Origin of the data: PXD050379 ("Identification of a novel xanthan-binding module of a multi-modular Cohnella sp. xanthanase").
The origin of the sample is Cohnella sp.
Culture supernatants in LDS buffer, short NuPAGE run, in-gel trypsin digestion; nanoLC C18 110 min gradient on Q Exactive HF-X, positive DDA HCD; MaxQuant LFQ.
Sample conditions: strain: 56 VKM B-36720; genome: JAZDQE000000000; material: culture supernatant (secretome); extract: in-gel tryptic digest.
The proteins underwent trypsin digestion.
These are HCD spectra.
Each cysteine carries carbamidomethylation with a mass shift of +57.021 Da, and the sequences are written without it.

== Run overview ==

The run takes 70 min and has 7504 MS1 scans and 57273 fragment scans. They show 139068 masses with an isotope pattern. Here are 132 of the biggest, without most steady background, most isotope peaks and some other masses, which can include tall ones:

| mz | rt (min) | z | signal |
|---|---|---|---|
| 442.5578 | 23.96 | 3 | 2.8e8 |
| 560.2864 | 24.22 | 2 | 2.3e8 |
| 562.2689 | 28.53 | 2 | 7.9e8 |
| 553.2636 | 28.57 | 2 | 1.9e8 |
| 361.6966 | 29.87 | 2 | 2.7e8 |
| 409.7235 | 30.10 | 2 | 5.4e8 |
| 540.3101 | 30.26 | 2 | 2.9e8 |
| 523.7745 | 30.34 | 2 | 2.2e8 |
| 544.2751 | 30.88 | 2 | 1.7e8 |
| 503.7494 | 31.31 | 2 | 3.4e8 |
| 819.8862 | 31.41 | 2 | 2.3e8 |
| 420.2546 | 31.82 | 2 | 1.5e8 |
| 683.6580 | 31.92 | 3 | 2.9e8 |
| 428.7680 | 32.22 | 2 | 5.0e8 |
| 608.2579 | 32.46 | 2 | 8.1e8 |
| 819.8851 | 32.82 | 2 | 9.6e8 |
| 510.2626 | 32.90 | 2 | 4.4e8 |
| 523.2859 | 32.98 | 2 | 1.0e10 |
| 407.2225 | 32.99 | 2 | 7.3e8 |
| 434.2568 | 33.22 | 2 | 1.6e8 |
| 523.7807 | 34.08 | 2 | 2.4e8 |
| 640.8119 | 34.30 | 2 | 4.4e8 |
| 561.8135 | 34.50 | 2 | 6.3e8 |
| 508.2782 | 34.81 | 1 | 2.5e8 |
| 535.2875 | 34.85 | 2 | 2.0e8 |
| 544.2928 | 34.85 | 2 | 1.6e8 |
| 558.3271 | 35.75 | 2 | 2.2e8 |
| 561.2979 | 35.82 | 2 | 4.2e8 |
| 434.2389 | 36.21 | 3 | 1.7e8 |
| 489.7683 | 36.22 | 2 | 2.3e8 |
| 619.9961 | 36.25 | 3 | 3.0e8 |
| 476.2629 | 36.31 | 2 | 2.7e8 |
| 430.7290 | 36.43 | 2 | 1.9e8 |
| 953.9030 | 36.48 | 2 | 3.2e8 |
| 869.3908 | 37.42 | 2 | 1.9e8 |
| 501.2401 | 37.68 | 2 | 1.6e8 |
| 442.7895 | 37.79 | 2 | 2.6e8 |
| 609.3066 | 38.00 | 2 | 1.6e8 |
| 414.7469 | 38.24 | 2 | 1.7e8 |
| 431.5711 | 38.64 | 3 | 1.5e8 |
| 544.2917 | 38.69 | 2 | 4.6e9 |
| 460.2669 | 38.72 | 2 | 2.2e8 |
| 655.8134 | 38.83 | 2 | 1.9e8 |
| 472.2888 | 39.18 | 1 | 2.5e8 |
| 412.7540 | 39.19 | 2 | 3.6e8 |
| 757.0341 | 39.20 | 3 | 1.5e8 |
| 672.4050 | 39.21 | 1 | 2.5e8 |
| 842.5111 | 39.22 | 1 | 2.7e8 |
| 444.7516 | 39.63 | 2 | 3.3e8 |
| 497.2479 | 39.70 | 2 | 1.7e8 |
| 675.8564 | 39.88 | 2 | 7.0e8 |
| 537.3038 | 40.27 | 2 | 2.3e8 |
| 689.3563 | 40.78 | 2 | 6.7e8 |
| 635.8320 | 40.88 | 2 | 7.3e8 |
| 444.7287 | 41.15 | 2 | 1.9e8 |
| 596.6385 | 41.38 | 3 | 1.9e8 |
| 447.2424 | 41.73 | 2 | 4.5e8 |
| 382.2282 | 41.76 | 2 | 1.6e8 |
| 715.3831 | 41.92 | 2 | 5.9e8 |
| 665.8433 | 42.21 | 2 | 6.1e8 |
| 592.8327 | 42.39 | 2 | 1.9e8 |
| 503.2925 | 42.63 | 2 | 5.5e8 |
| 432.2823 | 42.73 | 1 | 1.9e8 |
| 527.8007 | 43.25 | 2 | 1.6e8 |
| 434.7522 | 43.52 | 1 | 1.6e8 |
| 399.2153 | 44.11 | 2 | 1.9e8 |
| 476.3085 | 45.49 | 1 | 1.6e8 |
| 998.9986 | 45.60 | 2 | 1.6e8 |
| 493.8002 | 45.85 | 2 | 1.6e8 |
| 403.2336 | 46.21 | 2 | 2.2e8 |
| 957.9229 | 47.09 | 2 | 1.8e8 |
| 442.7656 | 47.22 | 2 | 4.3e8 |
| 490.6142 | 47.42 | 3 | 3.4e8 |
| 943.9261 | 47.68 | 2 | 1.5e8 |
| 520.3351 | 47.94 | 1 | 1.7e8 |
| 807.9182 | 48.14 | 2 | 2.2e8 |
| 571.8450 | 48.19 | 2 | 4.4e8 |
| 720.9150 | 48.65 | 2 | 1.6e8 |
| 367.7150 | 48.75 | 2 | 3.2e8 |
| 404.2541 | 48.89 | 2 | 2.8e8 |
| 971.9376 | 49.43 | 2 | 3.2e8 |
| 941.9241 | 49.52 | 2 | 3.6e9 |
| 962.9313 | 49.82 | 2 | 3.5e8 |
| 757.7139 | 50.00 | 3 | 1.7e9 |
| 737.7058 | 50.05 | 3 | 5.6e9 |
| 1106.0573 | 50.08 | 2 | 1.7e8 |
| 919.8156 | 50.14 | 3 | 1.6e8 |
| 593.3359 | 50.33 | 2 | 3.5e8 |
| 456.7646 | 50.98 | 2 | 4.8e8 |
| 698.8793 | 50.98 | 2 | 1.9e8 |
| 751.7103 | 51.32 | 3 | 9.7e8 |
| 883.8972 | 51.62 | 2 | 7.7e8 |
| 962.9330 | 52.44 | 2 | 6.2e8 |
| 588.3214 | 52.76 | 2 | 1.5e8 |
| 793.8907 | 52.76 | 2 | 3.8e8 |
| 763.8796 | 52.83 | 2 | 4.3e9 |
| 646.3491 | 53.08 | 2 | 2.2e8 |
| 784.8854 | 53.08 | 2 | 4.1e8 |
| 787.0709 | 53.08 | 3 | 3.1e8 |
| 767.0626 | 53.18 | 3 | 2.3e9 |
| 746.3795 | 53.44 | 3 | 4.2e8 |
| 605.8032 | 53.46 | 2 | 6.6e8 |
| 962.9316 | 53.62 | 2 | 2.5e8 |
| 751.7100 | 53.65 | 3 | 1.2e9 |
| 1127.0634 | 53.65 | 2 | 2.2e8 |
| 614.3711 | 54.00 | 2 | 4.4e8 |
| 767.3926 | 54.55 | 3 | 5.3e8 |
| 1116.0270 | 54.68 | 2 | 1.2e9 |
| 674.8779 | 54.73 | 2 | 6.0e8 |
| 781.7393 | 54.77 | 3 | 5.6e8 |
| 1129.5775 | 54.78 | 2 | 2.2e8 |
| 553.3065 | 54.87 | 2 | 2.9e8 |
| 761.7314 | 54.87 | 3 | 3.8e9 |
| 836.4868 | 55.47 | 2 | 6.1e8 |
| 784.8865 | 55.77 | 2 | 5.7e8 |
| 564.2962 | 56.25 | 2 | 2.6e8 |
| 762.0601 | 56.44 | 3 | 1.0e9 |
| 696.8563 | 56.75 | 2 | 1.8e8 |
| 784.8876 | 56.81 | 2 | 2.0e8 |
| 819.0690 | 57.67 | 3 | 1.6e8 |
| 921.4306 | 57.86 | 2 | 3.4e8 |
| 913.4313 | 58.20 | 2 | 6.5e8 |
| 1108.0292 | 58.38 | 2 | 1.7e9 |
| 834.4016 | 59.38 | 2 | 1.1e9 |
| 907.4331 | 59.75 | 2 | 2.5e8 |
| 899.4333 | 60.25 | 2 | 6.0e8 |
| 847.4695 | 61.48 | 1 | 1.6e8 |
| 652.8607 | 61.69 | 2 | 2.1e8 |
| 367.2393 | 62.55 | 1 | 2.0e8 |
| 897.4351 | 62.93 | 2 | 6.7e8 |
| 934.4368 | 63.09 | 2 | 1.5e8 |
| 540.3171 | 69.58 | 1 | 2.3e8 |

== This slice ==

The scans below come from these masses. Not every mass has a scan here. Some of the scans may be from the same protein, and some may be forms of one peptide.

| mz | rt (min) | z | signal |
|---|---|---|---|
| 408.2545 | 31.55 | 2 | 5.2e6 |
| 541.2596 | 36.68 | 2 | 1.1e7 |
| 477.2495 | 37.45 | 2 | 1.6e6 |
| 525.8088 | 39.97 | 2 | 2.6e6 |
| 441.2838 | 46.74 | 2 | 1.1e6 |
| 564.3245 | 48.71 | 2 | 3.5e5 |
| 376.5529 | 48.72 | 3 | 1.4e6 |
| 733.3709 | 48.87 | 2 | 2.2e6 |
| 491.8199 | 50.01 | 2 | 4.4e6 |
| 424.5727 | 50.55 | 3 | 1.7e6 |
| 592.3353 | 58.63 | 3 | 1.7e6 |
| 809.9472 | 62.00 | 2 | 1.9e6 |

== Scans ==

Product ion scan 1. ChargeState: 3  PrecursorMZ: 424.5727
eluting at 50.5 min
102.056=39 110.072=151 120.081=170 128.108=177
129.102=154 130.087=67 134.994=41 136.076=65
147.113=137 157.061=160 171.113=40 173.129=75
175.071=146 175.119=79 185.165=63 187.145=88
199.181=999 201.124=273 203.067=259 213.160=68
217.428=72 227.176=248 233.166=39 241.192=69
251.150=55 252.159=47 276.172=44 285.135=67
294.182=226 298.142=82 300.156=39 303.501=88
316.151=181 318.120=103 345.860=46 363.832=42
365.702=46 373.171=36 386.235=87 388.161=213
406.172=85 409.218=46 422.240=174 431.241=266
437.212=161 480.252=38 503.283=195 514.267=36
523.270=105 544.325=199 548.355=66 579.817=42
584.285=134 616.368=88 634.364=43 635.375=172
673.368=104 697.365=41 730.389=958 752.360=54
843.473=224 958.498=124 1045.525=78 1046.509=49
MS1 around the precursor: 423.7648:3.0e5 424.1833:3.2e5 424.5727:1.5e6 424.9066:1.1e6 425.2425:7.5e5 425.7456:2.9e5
Fragment annotation: none made
Match: no confident match

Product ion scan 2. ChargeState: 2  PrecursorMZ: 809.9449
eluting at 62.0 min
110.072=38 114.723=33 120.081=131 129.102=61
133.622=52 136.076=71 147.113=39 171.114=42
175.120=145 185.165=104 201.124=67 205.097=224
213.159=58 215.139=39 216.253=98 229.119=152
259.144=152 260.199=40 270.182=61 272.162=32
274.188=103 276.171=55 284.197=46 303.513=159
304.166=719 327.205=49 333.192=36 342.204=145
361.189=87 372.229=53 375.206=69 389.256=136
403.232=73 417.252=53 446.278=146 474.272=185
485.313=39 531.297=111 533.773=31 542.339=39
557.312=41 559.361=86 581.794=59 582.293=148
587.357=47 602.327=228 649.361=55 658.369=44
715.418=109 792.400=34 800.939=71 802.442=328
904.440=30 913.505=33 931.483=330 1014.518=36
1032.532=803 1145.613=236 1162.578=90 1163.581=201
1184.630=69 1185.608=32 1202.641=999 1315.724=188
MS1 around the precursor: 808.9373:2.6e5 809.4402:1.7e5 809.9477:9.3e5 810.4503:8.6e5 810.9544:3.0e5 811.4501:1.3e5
Fragment annotation: 175.120 = y1 +R, 274.188 = y2 +V, 403.232 = y3 +E, 531.297 = y4 +Q, 602.327 = y5 +A, 715.418 = y6 +L, 802.442 = y7 +S, 931.483 = y8 +E, 1032.532 = y9 +T, 1145.613 = y10 +L, 1202.641 = y11 +G, 1315.724 = y12 +I, 658.369 = y12 2+, 205.097 = b2 +FG, 304.166 = b3 +V, 417.252 = b4 +I, 474.272 = b5 +G, 587.357 = b6 +L, 1014.518 = y9-H2O, 1184.630 = y11-H2O, 1185.608 = y11-NH3, 649.361 = y12-H2O 2+, 276.171 = a3, 389.256 = a4, 446.278 = a5, 559.361 = a6, 800.939 = precursor-H2O 2+, 171.114 = internal-IG, 185.165 = internal-VI-CO, 201.124 = internal-SL, 213.159 = internal-VI, 215.139 = internal-LT, 229.119 = internal-EV, 270.182 = internal-GVI, 272.162 = internal-GLT, 284.197 = internal-IGL, 327.205 = internal-GVIG, 120.081 = imm. F
Match: FGVIGLTESLAQEVR
Assignment confidence: 0.99
From: 3-ketoacyl-ACP reductase (KB449_29250, A0ABT6TQE2, Cohnella hashimotonis)

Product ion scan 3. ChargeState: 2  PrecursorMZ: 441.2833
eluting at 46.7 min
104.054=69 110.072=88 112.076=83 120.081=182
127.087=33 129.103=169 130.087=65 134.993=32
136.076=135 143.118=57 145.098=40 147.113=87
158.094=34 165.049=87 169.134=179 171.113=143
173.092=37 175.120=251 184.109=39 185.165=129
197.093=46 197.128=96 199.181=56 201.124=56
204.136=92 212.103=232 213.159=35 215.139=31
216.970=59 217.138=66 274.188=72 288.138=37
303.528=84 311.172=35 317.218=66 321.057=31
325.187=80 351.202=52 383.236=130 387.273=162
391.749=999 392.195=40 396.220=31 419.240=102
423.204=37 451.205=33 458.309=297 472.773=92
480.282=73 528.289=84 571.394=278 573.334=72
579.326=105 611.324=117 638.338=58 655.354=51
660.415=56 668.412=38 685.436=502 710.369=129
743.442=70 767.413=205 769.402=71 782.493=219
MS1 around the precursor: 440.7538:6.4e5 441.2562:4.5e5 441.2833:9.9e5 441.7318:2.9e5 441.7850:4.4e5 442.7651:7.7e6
Fragment annotation: 175.120 = y1 +R, 274.188 = y2 +V, 387.273 = y3 +L, 458.309 = y4 +A, 571.394 = y5 +L, 685.436 = y6 +N, 782.493 = y7 +P, 391.749 = y7 2+, 197.128 = b2 +VP, 311.172 = b3 +N, 158.094 = y1-NH3, 668.412 = y6-NH3, 383.236 = y7-NH3 2+, 169.134 = a2, 184.109 = internal-PN-CO, 185.165 = internal-LV-CO, 212.103 = internal-PN, 213.159 = internal-LV, 325.187 = internal-PNL
Match: VPNLALVR
Assignment confidence: 0.99
From: tRNA (guanine-N(7)-)-methyltransferase (trmB, A0ABT6TLR1, Cohnella hashimotonis)

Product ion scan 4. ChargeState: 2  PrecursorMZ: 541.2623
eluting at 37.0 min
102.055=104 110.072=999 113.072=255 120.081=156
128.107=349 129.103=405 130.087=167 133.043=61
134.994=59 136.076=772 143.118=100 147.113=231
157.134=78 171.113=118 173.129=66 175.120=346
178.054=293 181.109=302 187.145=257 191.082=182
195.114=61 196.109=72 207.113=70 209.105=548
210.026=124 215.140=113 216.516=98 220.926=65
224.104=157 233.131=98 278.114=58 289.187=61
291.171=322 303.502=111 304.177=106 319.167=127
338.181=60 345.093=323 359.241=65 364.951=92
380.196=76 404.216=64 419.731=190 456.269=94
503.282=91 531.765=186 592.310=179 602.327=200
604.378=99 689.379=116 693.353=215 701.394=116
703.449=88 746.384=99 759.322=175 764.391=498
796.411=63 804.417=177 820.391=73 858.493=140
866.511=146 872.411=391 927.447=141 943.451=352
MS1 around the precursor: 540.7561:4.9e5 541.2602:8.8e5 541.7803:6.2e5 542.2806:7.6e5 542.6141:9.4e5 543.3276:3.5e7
Fragment annotation: 147.113 = y1 +K, 289.187 = y3 +AA, 404.216 = y4 +D, 503.282 = y5 +V, 689.379 = y7 +SV, 804.417 = y8 +D, 278.114 = b3 +GGY, 129.103 = y1-H2O, 130.087 = y1-NH3, 136.076 = imm. Y
Match: GGYDSVVDAAK
Assignment confidence: 0.90
From: Ribulokinase (araB, A0A3D9IP13, Cohnella phaseoli)

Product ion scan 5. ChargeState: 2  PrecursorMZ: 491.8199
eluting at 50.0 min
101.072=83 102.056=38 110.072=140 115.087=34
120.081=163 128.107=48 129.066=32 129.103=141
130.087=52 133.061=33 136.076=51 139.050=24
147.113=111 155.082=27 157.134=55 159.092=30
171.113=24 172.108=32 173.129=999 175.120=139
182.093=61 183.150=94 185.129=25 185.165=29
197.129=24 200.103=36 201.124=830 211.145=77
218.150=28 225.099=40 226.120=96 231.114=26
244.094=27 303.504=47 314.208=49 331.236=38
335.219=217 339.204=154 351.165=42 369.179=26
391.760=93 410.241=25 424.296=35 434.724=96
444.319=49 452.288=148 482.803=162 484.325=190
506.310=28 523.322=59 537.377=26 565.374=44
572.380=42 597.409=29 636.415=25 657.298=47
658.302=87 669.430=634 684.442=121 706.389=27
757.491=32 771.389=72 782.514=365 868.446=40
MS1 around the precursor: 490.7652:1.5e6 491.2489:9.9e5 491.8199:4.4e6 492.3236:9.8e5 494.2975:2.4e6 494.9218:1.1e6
Fragment annotation: 147.113 = y1 +K, 218.150 = y2 +A, 331.236 = y3 +I, 444.319 = y4 +L, 572.380 = y5 +Q, 669.430 = y6 +P, 335.219 = y6 2+, 782.514 = y7 +L, 391.760 = y7 2+, 201.124 = b2 +TV, 314.208 = b3 +L, 129.103 = y1-H2O, 130.087 = y1-NH3, 173.129 = a2, 157.134 = internal-IA-CO, 183.150 = internal-LP-CO, 185.129 = internal-IA, 211.145 = internal-LP, 226.120 = internal-PQ, 339.204 = internal-LPQ, 452.288 = internal-LPQL, 523.322 = internal-PQLIA, 101.072 = imm. Q
Match: TVLPQLIAK
Assignment confidence: 0.99
From: 3-ketoacyl-ACP reductase (KB449_29250, A0ABT6TQE2, Cohnella hashimotonis)

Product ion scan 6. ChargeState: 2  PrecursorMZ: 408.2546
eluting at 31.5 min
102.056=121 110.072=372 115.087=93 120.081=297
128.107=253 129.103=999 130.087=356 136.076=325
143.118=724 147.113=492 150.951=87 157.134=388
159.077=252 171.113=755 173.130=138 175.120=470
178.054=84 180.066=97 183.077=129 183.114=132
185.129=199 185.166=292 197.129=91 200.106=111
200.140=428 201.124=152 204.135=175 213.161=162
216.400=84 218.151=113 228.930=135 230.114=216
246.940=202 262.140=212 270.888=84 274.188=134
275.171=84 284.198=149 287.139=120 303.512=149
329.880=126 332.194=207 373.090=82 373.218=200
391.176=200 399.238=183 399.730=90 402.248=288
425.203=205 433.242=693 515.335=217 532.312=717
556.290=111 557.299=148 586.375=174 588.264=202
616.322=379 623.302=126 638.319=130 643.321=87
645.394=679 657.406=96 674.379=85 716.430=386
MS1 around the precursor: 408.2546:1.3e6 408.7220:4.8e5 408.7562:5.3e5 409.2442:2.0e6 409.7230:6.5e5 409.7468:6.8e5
Fragment annotation: 147.113 = y1 +K, 204.135 = y2 +G, 275.171 = y3 +A, 332.194 = y4 +G, 433.242 = y5 +T, 532.312 = y6 +V, 645.394 = y7 +I, 716.430 = y8 +A, 171.113 = b2 +VA, 284.198 = b3 +I, 129.103 = y1-H2O, 130.087 = y1-NH3, 143.118 = a2, 230.114 = internal-TGA
Match: VAIVTGAGK
Assignment confidence: 0.99
From: 3-ketoacyl-ACP reductase (KB449_29250, A0ABT6TQE2, Cohnella hashimotonis)

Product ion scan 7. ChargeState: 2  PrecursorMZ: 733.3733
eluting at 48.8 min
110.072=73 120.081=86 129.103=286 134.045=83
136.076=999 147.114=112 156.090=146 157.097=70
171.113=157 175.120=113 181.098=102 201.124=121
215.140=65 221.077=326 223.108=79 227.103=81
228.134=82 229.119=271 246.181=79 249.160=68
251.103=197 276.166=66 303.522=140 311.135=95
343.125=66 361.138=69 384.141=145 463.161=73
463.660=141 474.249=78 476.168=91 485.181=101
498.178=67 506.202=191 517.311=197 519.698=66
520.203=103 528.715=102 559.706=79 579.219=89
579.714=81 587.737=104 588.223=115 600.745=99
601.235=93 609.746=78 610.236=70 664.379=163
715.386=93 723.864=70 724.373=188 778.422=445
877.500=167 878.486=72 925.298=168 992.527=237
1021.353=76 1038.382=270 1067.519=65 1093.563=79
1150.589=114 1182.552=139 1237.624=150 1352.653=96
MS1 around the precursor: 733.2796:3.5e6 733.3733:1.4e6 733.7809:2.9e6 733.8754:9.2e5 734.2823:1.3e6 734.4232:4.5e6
Fragment annotation: 175.120 = y1 +R, 276.166 = y2 +T, 517.311 = y5 +GAL, 664.379 = y6 +F, 778.422 = y7 +N, 877.500 = y8 +V, 992.527 = y9 +D, 1093.563 = y10 +T, 1150.589 = y11 +G, 1237.624 = y12 +S, 1352.653 = y13 +D, 229.119 = b2 +ID, 201.124 = a2, 724.373 = precursor-H2O 2+, 361.138 = internal-DSGT, 120.081 = imm. F
Match: IDSGTDVNFGALTR
Assignment confidence: 0.99
From: Probable malate:quinone oxidoreductase (mqo, A0A3D9IMC6, Cohnella phaseoli)

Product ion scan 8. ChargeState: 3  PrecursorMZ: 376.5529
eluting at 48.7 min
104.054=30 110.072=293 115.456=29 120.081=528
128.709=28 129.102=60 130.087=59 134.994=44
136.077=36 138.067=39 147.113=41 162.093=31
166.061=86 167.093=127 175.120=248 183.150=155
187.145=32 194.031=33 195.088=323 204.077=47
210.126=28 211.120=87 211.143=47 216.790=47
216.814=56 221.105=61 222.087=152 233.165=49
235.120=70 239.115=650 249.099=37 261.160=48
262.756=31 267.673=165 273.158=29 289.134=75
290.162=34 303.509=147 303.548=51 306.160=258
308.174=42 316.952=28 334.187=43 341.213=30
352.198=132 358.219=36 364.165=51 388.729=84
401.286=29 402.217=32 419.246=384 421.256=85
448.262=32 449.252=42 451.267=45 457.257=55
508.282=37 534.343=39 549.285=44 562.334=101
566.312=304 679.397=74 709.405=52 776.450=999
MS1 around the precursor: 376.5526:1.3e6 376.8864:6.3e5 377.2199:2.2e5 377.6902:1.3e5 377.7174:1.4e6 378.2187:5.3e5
Fragment annotation: 175.120 = y1 +R, 306.160 = y2 +M, 419.246 = y3 +L, 210.126 = y3 2+, 566.312 = y4 +F, 679.397 = y5 +L, 776.450 = y6 +P, 388.729 = y6 2+, 457.257 = y7 2+ +H, 352.198 = b3 +LTH, 449.252 = b4 +P, 562.334 = b5 +L, 709.405 = b6 +F, 289.134 = y2-NH3, 402.217 = y3-NH3, 549.285 = y4-NH3, 334.187 = b3-H2O, 187.145 = a2, 421.256 = a4, 534.343 = a5, 183.150 = internal-PL-CO, 211.120 = internal-TH-CO, 211.143 = internal-PL, 221.105 = internal-TH-H2O, 233.165 = internal-LF-CO, 235.120 = internal-HP, 239.115 = internal-TH, 261.160 = internal-LF, 104.054 = imm. M, 110.072 = imm. H, 120.081 = imm. F
Match: LTHPLFLMR
Assignment confidence: 0.99
From: tRNA (guanine-N(7)-)-methyltransferase (trmB, A0ABT6TLR1, Cohnella hashimotonis)

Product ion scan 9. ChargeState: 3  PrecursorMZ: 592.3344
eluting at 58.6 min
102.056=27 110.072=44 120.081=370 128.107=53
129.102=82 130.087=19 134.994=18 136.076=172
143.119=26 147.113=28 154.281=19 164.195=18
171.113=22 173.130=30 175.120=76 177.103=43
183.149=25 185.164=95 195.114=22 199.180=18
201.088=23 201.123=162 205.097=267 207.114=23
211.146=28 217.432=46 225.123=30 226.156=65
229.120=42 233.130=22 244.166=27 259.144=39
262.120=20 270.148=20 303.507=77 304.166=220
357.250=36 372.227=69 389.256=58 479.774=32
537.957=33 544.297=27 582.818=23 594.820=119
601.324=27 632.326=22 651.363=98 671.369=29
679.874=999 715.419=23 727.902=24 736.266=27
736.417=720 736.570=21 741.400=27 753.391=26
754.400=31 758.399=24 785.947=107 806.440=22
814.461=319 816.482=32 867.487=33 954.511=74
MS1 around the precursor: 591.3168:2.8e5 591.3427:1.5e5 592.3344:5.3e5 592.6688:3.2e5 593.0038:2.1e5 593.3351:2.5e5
Against scan 2, this peptide measures about 156.11 Da heavier. Shared peaks include that scan's b2, b3 and y1. Shifted by that mass, divided by the ion's charge: scan 2's y12 2+ to 736.417 (y13 2+ here).
Fragment annotation: 175.120 = y1 +R, 479.774 = y8 2+, 544.297 = y9 2+ +E, 594.820 = y10 2+ +T, 651.363 = y11 2+ +L, 679.874 = y12 2+ +G, 736.417 = y13 2+ +I, 785.947 = y14 2+ +V, 814.461 = y15 2+ +G, 205.097 = b2 +FG, 304.166 = b3 +V, 741.400 = y6-NH3, 727.902 = y13-NH3 2+, 177.103 = a2, 143.119 = internal-IG-CO, 171.113 = internal-IG, 173.130 = internal-SL-CO, 201.123 = internal-SL, 229.120 = internal-EV, 102.056 = imm. E, 120.081 = imm. F
Match: FGVIGLTESLAQEVRR
Assignment confidence: 0.99
From: 3-ketoacyl-ACP reductase (KB449_29250, A0ABT6TQE2, Cohnella hashimotonis)

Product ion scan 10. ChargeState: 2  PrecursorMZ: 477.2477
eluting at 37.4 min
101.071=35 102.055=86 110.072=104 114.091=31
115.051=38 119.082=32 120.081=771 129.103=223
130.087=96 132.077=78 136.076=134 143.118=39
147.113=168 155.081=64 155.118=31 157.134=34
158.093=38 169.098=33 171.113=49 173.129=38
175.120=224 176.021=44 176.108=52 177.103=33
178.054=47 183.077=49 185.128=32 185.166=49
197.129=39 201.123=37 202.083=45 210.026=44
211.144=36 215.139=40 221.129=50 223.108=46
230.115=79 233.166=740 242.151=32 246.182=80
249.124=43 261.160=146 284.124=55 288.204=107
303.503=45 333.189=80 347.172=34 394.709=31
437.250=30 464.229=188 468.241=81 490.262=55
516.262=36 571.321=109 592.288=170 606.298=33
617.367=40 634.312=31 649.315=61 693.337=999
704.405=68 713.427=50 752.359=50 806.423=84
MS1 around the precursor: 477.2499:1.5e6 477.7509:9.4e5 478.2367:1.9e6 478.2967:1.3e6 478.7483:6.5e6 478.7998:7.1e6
Fragment annotation: 175.120 = y1 +R, 333.189 = y3 +SA, 464.229 = y4 +M, 592.288 = y5 +Q, 693.337 = y6 +T, 347.172 = y6 2+, 806.423 = y7 +I, 261.160 = b2 +FI, 490.262 = b4 +TQ, 158.093 = y1-NH3, 394.709 = y7-H2O 2+, 233.166 = a2, 468.241 = precursor-H2O 2+, 197.129 = internal-IT-H2O, 215.139 = internal-IT, 230.115 = internal-TQ, 101.071 = imm. Q, 120.081 = imm. F
Match: FITQMSAR
Assignment confidence: 0.99
From: tRNA (guanine-N(7)-)-methyltransferase (trmB, A0ABT6TLR1, Cohnella hashimotonis)

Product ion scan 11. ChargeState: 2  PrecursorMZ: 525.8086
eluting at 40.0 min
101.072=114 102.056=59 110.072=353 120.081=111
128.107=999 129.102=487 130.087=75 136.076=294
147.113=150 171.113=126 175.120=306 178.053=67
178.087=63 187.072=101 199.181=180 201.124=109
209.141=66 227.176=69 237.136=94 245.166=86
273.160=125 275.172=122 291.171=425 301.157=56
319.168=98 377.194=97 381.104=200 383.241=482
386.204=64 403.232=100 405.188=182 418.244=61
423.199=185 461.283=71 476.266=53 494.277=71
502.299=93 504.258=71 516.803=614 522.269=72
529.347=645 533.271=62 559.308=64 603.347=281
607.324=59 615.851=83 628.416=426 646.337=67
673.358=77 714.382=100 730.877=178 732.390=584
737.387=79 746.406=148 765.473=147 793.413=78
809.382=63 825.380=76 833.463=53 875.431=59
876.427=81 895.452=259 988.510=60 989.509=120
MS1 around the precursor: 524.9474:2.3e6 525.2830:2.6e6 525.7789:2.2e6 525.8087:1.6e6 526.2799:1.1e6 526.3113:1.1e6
Fragment annotation: 175.120 = y1 +R, 529.347 = y5, 628.416 = y6 +V, 765.473 = y7 +H, 383.241 = y7 2+, 461.283 = y9 2+ +GV, 187.072 = b2 +EG, 423.199 = b4 +VH, 522.269 = b5 +V, 403.232 = b8 2+ +GLI, 405.188 = b4-H2O, 504.258 = b5-H2O, 102.056 = a1, 494.277 = a5, 516.803 = precursor-H2O 2+, 110.072 = imm. H
Match: EGVHVGLIAR
Assignment confidence: 0.99
From: 3-ketoacyl-ACP reductase (KB449_29250, A0ABT6TQE2, Cohnella hashimotonis)

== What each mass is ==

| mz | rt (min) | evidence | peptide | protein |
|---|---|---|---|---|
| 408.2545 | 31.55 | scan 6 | VAIVTGAGK | 3-ketoacyl-ACP reductase (A0ABT6TQE2) |
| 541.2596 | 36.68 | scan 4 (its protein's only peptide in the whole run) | GGYDSVVDAAK | araB (rests on one peptide) |
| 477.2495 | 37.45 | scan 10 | FITQMSAR | trmB |
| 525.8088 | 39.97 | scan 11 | EGVHVGLIAR | 3-ketoacyl-ACP reductase (A0ABT6TQE2) |
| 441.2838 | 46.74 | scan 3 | VPNLALVR | trmB |
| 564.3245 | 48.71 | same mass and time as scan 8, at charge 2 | LTHPLFLMR | trmB |
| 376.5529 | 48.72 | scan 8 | LTHPLFLMR | trmB |
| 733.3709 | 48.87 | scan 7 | IDSGTDVNFGALTR | mqo |
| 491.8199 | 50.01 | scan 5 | TVLPQLIAK | 3-ketoacyl-ACP reductase (A0ABT6TQE2) |
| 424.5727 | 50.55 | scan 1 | unassigned | - |
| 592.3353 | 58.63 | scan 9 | FGVIGLTESLAQEVRR | 3-ketoacyl-ACP reductase (A0ABT6TQE2) |
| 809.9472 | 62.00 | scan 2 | FGVIGLTESLAQEVR | 3-ketoacyl-ACP reductase (A0ABT6TQE2) |

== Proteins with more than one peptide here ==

- Scans 2, 5, 6, 9 and 11: 5 peptides of 3-ketoacyl-ACP reductase (KB449_29250, A0ABT6TQE2, Cohnella hashimotonis). These scans cover residues 9-17, 30-39, 125-133 and 161-176 of its 241 residues.
- Scans 3, 8 and 10: 3 peptides of tRNA (guanine-N(7)-)-methyltransferase (trmB, A0ABT6TLR1, Cohnella hashimotonis). These scans cover residues 51-58, 93-100 and 136-144 of its 261 residues.